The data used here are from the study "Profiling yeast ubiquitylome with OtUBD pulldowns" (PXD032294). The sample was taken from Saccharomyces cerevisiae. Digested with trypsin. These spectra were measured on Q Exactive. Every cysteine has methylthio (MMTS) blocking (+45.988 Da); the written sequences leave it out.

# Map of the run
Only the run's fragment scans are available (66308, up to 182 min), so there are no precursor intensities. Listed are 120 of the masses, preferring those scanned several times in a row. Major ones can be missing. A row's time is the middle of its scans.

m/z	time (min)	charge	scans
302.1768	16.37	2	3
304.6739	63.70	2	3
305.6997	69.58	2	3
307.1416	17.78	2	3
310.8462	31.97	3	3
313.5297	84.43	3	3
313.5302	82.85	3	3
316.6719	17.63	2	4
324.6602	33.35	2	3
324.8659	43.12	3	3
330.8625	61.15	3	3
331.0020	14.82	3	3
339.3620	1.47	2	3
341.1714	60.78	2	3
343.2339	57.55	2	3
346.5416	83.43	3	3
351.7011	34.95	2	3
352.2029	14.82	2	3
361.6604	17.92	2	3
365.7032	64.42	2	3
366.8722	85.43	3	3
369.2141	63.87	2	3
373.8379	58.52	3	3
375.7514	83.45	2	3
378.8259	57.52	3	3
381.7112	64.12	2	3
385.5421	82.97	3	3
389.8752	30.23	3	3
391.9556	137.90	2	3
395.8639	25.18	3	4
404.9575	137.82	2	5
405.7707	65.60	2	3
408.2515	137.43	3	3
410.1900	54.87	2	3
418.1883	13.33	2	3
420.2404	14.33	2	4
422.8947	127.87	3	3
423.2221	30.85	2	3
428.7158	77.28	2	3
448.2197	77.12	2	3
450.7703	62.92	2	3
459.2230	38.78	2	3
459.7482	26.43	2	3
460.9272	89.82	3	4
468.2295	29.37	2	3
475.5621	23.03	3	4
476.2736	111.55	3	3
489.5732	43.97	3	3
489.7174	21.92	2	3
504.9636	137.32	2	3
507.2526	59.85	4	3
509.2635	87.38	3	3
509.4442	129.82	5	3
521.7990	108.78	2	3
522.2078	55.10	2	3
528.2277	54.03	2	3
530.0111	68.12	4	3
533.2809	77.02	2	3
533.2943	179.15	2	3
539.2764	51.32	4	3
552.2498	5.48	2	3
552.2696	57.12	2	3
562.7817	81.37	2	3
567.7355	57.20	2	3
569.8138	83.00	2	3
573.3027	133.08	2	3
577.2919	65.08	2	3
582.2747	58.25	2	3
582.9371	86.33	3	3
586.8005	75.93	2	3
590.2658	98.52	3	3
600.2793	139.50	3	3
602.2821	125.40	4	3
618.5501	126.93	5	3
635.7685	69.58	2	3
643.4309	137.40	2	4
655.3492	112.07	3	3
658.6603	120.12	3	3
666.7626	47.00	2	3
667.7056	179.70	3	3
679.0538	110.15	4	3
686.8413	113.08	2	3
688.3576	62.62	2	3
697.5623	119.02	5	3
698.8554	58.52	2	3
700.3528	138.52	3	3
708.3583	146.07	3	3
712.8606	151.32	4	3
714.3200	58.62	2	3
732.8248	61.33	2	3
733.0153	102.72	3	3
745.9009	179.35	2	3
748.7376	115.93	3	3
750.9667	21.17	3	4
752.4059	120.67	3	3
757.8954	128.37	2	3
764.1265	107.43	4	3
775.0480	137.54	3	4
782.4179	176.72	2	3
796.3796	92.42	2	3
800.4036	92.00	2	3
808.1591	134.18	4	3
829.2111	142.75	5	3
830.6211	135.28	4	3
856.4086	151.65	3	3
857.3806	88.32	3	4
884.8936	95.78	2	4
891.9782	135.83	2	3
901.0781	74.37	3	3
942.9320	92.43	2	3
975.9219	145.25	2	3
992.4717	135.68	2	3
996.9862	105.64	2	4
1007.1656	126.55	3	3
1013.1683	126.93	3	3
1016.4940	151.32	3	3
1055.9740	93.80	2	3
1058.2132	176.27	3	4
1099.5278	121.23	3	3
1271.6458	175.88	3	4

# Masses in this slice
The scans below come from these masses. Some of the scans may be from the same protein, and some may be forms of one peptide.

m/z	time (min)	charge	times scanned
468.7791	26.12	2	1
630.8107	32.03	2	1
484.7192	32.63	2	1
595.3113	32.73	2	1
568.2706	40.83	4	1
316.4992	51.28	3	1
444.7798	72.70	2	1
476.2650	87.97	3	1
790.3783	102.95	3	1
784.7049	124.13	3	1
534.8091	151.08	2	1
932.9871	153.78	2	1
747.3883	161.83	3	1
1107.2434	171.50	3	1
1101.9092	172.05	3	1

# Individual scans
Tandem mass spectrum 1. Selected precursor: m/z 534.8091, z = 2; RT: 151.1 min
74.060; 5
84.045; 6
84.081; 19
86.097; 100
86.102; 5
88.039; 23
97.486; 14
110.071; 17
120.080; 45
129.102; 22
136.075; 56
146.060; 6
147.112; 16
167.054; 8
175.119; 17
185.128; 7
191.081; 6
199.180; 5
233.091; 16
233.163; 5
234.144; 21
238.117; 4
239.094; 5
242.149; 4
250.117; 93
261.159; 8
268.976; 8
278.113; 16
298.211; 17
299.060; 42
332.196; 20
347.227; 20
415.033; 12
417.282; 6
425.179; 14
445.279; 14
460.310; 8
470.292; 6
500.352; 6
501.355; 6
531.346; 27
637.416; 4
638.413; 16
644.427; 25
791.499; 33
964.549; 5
Ions assigned: y1 +K 147.112, y2 +S 234.144, y3 +L 347.227, y4 +L 460.310, y5 +A 531.346, y6 +L 644.427, y7 +F 791.499, b2 +NY 278.113, b3 +F 425.179, y1-18 129.102, a2 250.117, int LA 185.128, int FL-28 233.163, int FL 261.159, int LAL 298.211, int FLA 332.196, int FLAL 445.279, immonium K-17 84.081, immonium L/I 86.097, immonium F 120.080, immonium Y 136.075
Assignment: NYFLALLSK
Estimated probability: 99%
Runners-up: none found
Protein: ATP-dependent DNA helicase SRS2 (SRS2, P12954)

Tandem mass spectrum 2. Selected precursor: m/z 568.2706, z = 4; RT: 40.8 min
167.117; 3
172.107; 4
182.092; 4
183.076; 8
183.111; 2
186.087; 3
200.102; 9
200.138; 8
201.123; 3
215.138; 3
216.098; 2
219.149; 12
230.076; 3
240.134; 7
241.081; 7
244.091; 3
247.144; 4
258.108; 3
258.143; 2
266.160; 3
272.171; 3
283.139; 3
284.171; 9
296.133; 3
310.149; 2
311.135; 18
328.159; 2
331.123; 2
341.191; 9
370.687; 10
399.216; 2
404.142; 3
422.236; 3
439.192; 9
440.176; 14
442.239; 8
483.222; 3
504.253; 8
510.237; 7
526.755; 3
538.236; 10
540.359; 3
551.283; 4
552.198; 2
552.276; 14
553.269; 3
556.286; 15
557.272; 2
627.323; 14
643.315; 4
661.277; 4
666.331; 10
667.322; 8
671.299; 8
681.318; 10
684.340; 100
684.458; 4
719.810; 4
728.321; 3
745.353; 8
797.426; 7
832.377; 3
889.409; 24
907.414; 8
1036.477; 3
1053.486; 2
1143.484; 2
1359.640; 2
Ions assigned: y2 +HK 284.171, y3 +G 341.191, y4 +T 442.239, y5 +N 556.286, y6 +A 627.323, y7 +G 684.340, y8 +I 797.426, y8^2+ 399.216, y11^2+ +SDN 557.272, b2 +QA 200.102, b3 +Q 328.159, y2-18 266.160, y7-18 666.331, y7-17 667.322, b2-18 182.092, b2-17 183.076, b3-18 310.149, b3-17 311.135, b4-18 439.192, b4-17 440.176, b5-18 552.276, b5-17 553.269, b6-18 681.318, b9-17 1053.486, b9-18^2+ 526.755, b12-18^2+ 671.299, b13-18^2+ 728.321, a2 172.107, int AN 186.087, int NT 216.098, int DN 230.076, int EK-18 240.134, int NE 244.091, int QE 258.108, int EK 258.143, int TGH 296.133, int NES 331.123, int SSDN 404.142
Assignment: QAQELEKNESSDNIGANTGHK
Estimated probability: 99%
Runners-up: none found
Protein: General amino acid permease AGP1 (AGP1, P25376)

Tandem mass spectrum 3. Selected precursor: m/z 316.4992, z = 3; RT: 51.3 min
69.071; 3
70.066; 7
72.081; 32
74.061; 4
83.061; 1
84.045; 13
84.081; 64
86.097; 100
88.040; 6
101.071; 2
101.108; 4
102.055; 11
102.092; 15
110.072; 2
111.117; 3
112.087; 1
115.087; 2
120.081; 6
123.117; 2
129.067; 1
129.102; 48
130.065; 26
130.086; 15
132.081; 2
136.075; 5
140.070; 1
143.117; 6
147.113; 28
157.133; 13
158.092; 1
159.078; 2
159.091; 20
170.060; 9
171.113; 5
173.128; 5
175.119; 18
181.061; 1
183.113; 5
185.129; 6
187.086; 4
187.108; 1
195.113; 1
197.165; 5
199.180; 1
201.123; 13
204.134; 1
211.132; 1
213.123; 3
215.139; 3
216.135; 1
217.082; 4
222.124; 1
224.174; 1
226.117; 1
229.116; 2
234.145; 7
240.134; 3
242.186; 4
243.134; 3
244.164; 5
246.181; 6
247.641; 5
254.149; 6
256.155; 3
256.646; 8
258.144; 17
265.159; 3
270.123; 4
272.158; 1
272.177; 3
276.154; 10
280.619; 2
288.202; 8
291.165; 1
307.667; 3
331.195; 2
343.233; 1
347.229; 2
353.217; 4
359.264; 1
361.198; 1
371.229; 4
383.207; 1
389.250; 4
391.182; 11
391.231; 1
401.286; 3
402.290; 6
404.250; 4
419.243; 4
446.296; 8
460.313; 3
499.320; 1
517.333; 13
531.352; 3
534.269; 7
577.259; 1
Ions assigned: y1 +K 147.113, y1^2+ 74.061, y2 +E 276.154, y3 +D 391.182, y4 +W 577.259, b2 +KL 242.186, b3 +E 371.229, y1-18 129.102, y1-17 130.086, y2-18 258.144, y3-18^2+ 187.086, y4-17^2+ 280.619, b2-18 224.174, b3-18 353.217, a1 101.108, a3 343.233, immonium E-18 84.045, immonium K-17 84.081, immonium L/I 86.097, immonium D 88.040, immonium E 102.055, immonium W 159.091
Assignment: KLEWDEK
Estimated probability: 98%
Runners-up: none found
Protein: 3-keto-steroid reductase ERG27 (ERG27, Q12452)

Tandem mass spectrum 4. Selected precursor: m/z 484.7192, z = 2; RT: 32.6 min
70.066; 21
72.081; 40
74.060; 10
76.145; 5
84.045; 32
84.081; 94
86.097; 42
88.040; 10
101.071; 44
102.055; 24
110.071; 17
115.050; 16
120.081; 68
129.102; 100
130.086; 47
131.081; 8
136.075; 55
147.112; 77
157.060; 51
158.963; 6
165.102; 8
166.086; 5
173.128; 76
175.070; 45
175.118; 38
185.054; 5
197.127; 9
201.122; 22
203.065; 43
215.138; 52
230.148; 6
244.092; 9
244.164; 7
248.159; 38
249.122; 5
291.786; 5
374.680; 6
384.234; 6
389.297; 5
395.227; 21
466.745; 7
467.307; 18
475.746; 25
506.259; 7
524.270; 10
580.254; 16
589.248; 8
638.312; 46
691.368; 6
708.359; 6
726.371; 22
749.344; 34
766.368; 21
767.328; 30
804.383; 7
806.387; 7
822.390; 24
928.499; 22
Ions assigned: y1 +K 147.112, y2 +T 248.159, y3 +F 395.227, y4 +E 524.270, y5 +N 638.312, y6 +Q 766.368, b2 +SD 203.065, y1-18 129.102, y1-17 130.086, y2-18 230.148, y4-18 506.259, y6-17 749.344, y6-18^2+ 374.680, b2-18 185.054, a2 175.070, immonium T 74.060, immonium E-18 84.045, immonium K-17 84.081, immonium D 88.040, immonium Q 101.071, immonium E 102.055, immonium F 120.081
Assignment: SDQNEFTK
Estimated probability: 99%
Runners-up: none found
Protein: Oxysterol-binding protein homolog 3 (OSH3, P38713)

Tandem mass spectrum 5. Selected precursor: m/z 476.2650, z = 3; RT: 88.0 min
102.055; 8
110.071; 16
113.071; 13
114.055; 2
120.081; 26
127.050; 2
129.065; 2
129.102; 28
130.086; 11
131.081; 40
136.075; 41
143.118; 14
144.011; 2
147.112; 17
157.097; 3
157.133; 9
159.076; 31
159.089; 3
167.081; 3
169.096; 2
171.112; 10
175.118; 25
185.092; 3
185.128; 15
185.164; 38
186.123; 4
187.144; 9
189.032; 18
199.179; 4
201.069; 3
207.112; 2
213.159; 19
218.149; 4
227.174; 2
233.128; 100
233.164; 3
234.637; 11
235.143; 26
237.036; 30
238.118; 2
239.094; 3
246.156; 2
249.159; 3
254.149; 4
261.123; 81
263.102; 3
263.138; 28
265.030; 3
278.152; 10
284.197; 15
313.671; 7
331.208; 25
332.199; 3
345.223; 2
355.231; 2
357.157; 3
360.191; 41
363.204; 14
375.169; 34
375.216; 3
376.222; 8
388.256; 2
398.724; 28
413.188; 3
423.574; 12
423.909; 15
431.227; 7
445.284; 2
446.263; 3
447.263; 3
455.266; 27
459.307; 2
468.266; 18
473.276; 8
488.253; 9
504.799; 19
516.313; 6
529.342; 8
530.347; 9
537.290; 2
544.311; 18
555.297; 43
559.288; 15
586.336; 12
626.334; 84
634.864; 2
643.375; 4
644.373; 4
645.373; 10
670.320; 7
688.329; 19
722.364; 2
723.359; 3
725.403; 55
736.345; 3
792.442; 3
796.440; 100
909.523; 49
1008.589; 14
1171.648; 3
Ions assigned: y1 +R 175.118, y3 +GV 331.208, y4 +H 468.266, y4^2+ 234.637, y5 +S 555.297, y5^2+ 278.152, y6 +A 626.334, y6^2+ 313.671, y7 +V 725.403, y7^2+ 363.204, y8 +A 796.440, y8^2+ 398.724, y9 +I 909.523, y9^2+ 455.266, y10 +V 1008.589, y10^2+ 504.799, y11 +Y 1171.648, y11^2+ 586.336, y12^3+ +P 423.574, b2 +AS 159.076, y5-18 537.290, y9-18^2+ 446.263, b3-18 238.118, a2 131.081, int GV-28 129.102, int AV-28 143.118, int GV 157.097, int IA-28 157.133, int SP-18 167.081, int AV 171.112, int SP 185.092, int IA 185.128, int VI-28 185.164, int VI 213.159, int PY-28 233.128, int YV-28 235.143, int PY 261.123, int YV 263.138, int VIA 284.197, int IAVA 355.231, int PYV 360.191, int YVI 376.222, int PYVI 473.276, int PYVIA 544.311, int PYVIAV 643.375, immonium H 110.071, immonium Y 136.075, y12^3+ isotope 423.909
Assignment: ASPYVIAVASHGVR
Estimated probability: 99%
Runners-up: none found
Protein: General amino acid permease AGP1 (AGP1, P25376)

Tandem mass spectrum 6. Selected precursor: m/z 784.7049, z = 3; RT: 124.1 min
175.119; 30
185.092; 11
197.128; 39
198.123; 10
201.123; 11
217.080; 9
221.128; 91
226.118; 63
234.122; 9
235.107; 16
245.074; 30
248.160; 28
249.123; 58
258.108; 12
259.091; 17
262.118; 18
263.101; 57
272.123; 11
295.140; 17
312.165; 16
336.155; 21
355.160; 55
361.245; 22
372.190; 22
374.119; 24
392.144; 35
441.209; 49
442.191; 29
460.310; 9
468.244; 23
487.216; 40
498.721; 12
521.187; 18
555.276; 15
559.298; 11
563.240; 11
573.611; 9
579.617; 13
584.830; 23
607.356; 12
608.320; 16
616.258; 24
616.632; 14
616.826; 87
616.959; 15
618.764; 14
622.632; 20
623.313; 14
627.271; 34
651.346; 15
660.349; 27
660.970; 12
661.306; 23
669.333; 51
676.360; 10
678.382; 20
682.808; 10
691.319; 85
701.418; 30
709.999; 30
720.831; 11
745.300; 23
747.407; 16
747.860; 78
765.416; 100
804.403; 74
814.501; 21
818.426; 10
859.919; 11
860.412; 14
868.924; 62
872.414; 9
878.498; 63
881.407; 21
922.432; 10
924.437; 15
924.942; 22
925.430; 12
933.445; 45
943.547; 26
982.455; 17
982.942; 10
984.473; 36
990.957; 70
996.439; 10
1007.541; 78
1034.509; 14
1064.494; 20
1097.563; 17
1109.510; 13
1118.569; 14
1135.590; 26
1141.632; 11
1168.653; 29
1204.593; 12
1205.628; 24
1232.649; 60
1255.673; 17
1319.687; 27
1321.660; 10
Ions assigned: y1 +R 175.119, y4^2+ +YRE 312.165, y6 +EE 881.407, y6^2+ 441.209, y7 +D 996.439, y7^2+ 498.721, y8^2+ +E 563.240, y9^2+ +Q 627.271, y10^2+ +K 691.319, y11^2+ +I 747.860, y12^2+ +L 804.403, y13^2+ +E 868.924, y14^2+ +E 933.445, y15^2+ +D 990.957, y15^3+ 660.970, y16^2+ +F 1064.494, y16^3+ 709.999, b3 +[Gln->pyro-Glu]-QIF 372.190, b4 +D 487.216, b5 +E 616.258, b6 +E 745.300, y9-17^2+ 618.764, y10-17^2+ 682.808, y13-18^2+ 859.919, y13-17^2+ 860.412, y14-18^2+ 924.437, b3-17 355.160, a2 197.128, int DEE 374.119, int FDE 392.144, int FDEE 521.187, y15^3+ isotope 661.306, y14-18^2+ isotope 924.942
Assignment: [Gln->pyro-Glu]-QIFDEELIKQEDEEYRER
Estimated probability: 99%
Runners-up: none found
Protein: General amino acid permease AGP1 (AGP1, P25376)

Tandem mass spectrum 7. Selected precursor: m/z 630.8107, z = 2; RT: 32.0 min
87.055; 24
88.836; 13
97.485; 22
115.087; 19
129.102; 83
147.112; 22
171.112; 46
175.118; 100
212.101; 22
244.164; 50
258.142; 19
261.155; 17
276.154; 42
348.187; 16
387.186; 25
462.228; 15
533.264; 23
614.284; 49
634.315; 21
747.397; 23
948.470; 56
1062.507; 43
Ions assigned: y1 +K 147.112, y2 +N 261.155, y3 +S 348.187, y4 +N 462.228, y5 +A 533.264, y6 +T 634.315, y7 +L 747.397, y9 +SN 948.470, y10 +N 1062.507, y1-18 129.102, a2 171.112, immonium N 87.055
Assignment: TPNSNLTANSNK
Estimated probability: 99%
Runners-up: none found
Protein: RNA-binding suppressor of PAS kinase protein 1 (RBS1, Q05672)

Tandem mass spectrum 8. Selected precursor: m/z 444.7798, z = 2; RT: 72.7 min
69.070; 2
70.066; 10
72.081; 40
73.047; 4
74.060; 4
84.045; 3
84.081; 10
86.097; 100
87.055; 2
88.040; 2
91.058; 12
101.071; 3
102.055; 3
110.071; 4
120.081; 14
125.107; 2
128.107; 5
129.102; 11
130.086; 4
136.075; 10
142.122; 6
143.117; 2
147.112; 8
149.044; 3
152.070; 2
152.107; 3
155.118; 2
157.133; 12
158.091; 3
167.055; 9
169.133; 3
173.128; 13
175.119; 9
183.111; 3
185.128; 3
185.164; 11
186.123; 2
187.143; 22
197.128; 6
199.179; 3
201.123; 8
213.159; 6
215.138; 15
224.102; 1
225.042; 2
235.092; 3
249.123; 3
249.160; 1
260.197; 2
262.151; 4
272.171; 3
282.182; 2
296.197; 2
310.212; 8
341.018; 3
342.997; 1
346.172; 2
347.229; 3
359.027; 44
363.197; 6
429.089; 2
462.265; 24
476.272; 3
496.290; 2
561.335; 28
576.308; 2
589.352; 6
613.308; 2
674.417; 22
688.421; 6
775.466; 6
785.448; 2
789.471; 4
Ions assigned: y1 +R 175.119, y2 +S 262.151, y3 +T 363.197, y4 +V 462.265, y5 +V 561.335, y6 +I 674.417, y7 +T 775.466, b2 +LT 215.138, y1-17 158.091, y3-17 346.172, b2-18 197.128, b3-18 310.212, a2 187.143, int VT-28 173.128, int VT-18 183.111, int IV-28 185.164, int VT 201.123, int IV 213.159, immonium V 72.081, immonium T 74.060, immonium L/I 86.097
Assignment: LTIVVTSR
Estimated probability: 99%
Runners-up: none found
Protein: 3-keto-steroid reductase ERG27 (ERG27, Q12452)

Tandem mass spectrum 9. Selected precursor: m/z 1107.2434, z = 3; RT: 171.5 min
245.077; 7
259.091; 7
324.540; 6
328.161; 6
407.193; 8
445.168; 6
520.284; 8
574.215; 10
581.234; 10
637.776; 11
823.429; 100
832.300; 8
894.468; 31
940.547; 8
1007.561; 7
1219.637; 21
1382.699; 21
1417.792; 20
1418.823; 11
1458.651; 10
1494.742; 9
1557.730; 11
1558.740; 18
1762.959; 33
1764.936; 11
Ions assigned: y7 823.429, y8 +A 894.468, y9 +L 1007.561, y13 1417.792, y16 +PTF 1762.959, b10^2+ 581.234, b11^2+ +L 637.776, b13 +LA 1458.651, b14 +V 1557.730, int EN[Deamidated] 245.077, b14 isotope 1558.740
Assignment: IM[Oxidation]GHYEN[Deamidated]ANNLLAVPTFPLSLLAPPTSFFK
Estimated probability: 35%
Runners-up: IM[Oxidation]GHYENANN[Deamidated]LLAVPTFPLSLLAPPTSFFK (25%); IM[Oxidation]GHYENAN[Deamidated]NLLAVPTFPLSLLAPPTSFFK (25%); other (15%)
The site of the modification is ambiguous.
Protein: Sec sixty-one protein homolog (SSH1, P38353)

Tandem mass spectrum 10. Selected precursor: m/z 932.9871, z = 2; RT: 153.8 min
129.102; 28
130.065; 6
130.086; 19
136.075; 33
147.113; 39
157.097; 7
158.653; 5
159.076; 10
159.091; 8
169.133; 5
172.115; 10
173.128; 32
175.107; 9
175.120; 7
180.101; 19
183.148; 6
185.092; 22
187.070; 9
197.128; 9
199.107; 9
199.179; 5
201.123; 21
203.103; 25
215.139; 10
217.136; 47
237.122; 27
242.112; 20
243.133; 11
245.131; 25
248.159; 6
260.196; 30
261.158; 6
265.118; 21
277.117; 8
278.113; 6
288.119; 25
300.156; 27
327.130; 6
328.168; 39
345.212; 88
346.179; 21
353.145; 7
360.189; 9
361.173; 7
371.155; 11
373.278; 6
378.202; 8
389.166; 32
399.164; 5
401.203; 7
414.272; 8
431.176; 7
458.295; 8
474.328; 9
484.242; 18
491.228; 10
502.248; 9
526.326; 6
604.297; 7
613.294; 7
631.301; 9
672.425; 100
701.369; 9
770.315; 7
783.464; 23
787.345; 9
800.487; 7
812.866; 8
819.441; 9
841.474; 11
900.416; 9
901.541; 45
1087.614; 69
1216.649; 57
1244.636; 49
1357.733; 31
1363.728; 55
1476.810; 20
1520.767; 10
Ions assigned: y1 +K 147.113, y2 +L 260.196, y3 +I 373.278, y4 +T 474.328, y6 +PT 672.425, y7 +Q 800.487, y8 +T 901.541, y9 +W 1087.614, y10 +E 1216.649, y11 +F 1363.728, y12 +L 1476.810, b2 +TT 203.103, b4 +GE 389.166, b5 +L 502.248, y1-18 129.102, y1-17 130.086, y7-17 783.464, b2-18 185.092, b3-18 242.112, b4-18 371.155, b5-18 484.242, b6-18 631.301, a2 175.107, a4 361.173, int TG 159.076, int GE 187.070, int TI-18 197.128, int PT 199.107, int TI 215.139, int EL 243.133, int LF 261.158, int FE 277.117, int TGE 288.119, int GEL 300.156, int TGEL 401.203, int PTTIL 526.326, immonium W 159.091
Assignment: TTGELFEWTQPTTILK
Estimated probability: 99%
Runners-up: none found
Protein: Oxysterol-binding protein homolog 3 (OSH3, P38713)

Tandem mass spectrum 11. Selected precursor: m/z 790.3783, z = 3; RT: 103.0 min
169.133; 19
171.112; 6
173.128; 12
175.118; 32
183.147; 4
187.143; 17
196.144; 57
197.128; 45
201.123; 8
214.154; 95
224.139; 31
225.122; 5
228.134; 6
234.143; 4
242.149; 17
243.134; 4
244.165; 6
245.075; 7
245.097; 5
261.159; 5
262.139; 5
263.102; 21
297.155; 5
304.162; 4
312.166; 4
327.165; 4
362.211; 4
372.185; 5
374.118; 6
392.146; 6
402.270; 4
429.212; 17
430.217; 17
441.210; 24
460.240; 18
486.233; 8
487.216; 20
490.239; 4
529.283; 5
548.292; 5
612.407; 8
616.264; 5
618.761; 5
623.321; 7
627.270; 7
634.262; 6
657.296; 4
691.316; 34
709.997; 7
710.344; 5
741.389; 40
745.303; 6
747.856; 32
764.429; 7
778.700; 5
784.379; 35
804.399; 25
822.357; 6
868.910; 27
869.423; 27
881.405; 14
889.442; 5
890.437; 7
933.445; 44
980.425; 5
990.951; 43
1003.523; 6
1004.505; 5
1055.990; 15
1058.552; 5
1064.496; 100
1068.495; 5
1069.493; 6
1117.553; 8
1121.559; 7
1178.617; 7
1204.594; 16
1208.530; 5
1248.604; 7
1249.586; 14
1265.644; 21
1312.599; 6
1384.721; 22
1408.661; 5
Compared with scan 6, the neutral mass is about 17.02 Da heavier. The peaks in common include that scan's y10^2+, y11^2+, y12^2+, y13^2+, y14^2+, y15^2+, y16^2+ and y16^3+.
Ions assigned: y1 +R 175.118, y2 +E 304.162, y4 +YR 623.321, y4^2+ 312.166, y6 +EE 881.405, y6^2+ 441.210, y9^2+ +QED 627.270, y10^2+ +K 691.316, y11^2+ +I 747.856, y12^2+ +L 804.399, y13^2+ +E 868.910, y14^2+ +E 933.445, y15^2+ +D 990.951, y16^2+ +F 1064.496, y16^3+ 709.997, b2 +QI 242.149, y9-17^2+ 618.761, y16-17^2+ 1055.990, b2-18 224.139, b2-17 225.122, b3-17 372.185, b4-18 486.233, b4-17 487.216, b5-17 616.264, b6-17 745.303, a2 214.154, parent-18^3+ 784.379, int EL 243.134, int DE 245.075, int IF 261.159, int FD 263.102, int DEE 374.118
Assignment: QIFDEELIKQEDEEYRER
Estimated probability: 99%
Runners-up: none found
Protein: General amino acid permease AGP1 (AGP1, P25376)

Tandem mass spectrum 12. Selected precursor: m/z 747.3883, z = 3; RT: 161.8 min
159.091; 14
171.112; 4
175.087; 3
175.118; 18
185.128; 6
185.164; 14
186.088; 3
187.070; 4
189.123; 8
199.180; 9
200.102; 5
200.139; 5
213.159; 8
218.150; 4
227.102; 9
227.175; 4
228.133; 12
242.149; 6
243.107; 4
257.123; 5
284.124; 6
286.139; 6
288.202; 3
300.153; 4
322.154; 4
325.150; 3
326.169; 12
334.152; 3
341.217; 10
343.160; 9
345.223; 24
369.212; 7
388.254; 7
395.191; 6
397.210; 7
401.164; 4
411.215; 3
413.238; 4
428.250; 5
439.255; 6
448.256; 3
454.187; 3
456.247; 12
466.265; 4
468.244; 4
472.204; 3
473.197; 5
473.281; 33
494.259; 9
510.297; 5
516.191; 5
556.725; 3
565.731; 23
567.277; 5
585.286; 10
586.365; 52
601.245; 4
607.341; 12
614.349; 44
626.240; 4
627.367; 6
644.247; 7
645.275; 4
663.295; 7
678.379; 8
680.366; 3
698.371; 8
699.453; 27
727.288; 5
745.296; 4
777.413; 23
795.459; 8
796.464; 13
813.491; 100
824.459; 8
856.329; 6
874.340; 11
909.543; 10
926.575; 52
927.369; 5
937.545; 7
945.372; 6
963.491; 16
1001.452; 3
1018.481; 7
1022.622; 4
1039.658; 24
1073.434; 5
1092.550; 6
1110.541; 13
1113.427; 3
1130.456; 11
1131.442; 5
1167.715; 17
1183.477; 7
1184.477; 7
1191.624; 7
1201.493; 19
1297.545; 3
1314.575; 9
Ions assigned: y1 +R 175.118, y2 +L 288.202, y3 +G 345.223, y4 +Q 473.281, y5 +I 586.365, y6 +L 699.453, y7 +N 813.491, y8 +I 926.575, y9 +L 1039.658, y11 +GA 1167.715, b3 +VGE 286.139, b4 +D 401.164, b5 +D 516.191, b6 +Q 644.247, b7 +T 745.296, b8 +E 874.340, b9 +A 945.372, b10 +Q 1073.434, b11 +G 1130.456, b12 +A 1201.493, b13 +L 1314.575, y7-17 796.464, y8-17 909.543, y9-17 1022.622, b6-18 626.240, b7-18 727.288, b8-18 856.329, b9-18 927.369, b11-17 1113.427, b12-18 1183.477, b13-17 1297.545, int GL 171.112, int AL 185.128, int QG 186.088, int GE 187.070, int LI-28 199.180, int AQ 200.102, int IN-28 200.139, int LI 227.175, int IN 228.133, int IQ 242.149, int AQG 257.123, int LIN 341.217, b12-18 isotope 1184.477
Assignment: VGEDDQTEAQGALINLIQGLR
Estimated probability: 99%
Runners-up: none found
Protein: Sec sixty-one protein homolog (SSH1, P38353)

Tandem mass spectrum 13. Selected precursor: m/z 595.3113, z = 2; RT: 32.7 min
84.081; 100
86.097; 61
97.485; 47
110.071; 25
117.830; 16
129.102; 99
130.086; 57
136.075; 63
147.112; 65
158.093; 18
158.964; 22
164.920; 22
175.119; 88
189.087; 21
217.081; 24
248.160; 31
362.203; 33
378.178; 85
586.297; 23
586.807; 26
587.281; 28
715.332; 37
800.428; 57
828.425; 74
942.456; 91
Ions assigned: y1 +K 147.112, y2 +T 248.160, y3 +N 362.203, b2 +SE 217.081, b5 +VRD 587.281, b6 +Q 715.332, b7 +I 828.425, b8 +N 942.456, y1-18 129.102, y1-17 130.086, a2 189.087, a7 800.428, parent-18^2+ 586.297, parent-17^2+ 586.807, immonium K-17 84.081, immonium L/I 86.097
Assignment: SEVRDQINTK
Estimated probability: 99%
Runners-up: none found
Protein: RuvB-like protein 2 (RVB2, Q12464)

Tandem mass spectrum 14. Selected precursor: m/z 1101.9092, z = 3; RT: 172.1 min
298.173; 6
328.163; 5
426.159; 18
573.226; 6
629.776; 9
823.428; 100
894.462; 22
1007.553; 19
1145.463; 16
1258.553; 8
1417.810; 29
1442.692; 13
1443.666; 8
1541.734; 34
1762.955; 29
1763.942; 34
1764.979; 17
Ions assigned: y7 823.428, y8 +A 894.462, y9 +L 1007.553, y13 1417.810, y16 +PTF 1762.955, b10 1145.463, b10^2+ 573.226, b11 +L 1258.553, b11^2+ 629.776, b13 +LA 1442.692, b14 +V 1541.734, int VPT 298.173
Assignment: IMGHYENANN[Deamidated]LLAVPTFPLSLLAPPTSFFK
Estimated probability: 35%
Runners-up: IMGHYEN[Deamidated]ANNLLAVPTFPLSLLAPPTSFFK (30%); IMGHYENAN[Deamidated]NLLAVPTFPLSLLAPPTSFFK (20%); other (15%)
The site of the modification is ambiguous.
Protein: Sec sixty-one protein homolog (SSH1, P38353)

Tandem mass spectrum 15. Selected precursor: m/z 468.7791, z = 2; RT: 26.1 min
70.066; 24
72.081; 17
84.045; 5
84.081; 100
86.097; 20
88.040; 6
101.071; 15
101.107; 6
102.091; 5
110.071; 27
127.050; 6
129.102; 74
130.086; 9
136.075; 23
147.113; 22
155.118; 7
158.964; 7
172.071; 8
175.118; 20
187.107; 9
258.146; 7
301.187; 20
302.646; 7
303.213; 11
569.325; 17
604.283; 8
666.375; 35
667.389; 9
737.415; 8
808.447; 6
Ions assigned: y1 +K 147.113, y5 569.325, y6 +P 666.375, y7 +A 737.415, y8 +A 808.447, y1-18 129.102, y1-17 130.086, y2-18 258.146, a1 101.107, immonium P 70.066, immonium V 72.081, immonium E-18 84.045, immonium K-17 84.081
Assignment: KAAPPPVEK
Estimated probability: 99%
Runners-up: none found
Protein: Nuclear polyadenylated RNA-binding protein NAB2 (NAB2, P32505)

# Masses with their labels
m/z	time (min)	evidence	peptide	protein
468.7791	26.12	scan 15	KAAPPPVEK	NAB2
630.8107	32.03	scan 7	TPNSNLTANSNK	RBS1
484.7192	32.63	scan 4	SDQNEFTK	OSH3
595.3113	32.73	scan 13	SEVRDQINTK	RVB2
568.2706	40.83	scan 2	QAQELEKNESSDNIGANTGHK	AGP1
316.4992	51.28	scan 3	KLEWDEK	ERG27
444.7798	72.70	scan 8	LTIVVTSR	ERG27
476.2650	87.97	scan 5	ASPYVIAVASHGVR	AGP1
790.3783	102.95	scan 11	QIFDEELIKQEDEEYRER	AGP1
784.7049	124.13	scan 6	[Gln->pyro-Glu]-QIFDEELIKQEDEEYRER	AGP1
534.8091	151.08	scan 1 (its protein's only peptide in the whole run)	NYFLALLSK	SRS2 (rests on one peptide)
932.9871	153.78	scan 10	TTGELFEWTQPTTILK	OSH3
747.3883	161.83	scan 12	VGEDDQTEAQGALINLIQGLR	SSH1
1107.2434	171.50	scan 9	IM[Oxidation]GHYEN[Deamidated]ANNLLAVPTFPLSLLAPPTSFFK (site uncertain)	SSH1
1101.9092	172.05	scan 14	IMGHYENANN[Deamidated]LLAVPTFPLSLLAPPTSFFK (site uncertain)	SSH1

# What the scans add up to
- Scans 2, 5, 6 and 11: 3 peptides of General amino acid permease AGP1 (AGP1, P25376). These scans cover residues 92-112, 389-402 and 601-618 of its 633 residues.
- Scans 3 and 8: 2 peptides of 3-keto-steroid reductase ERG27 (ERG27, Q12452). These scans cover residues 33-40 and 329-335 of its 347 residues.
- Scans 4 and 10: 2 peptides of Oxysterol-binding protein homolog 3 (OSH3, P38713). These scans cover residues 549-556 and 790-805 of its 996 residues.
- Scans 9, 12 and 14: 2 peptides of Sec sixty-one protein homolog (SSH1, P38353). These scans cover residues 205-225 and 329-358 of its 490 residues.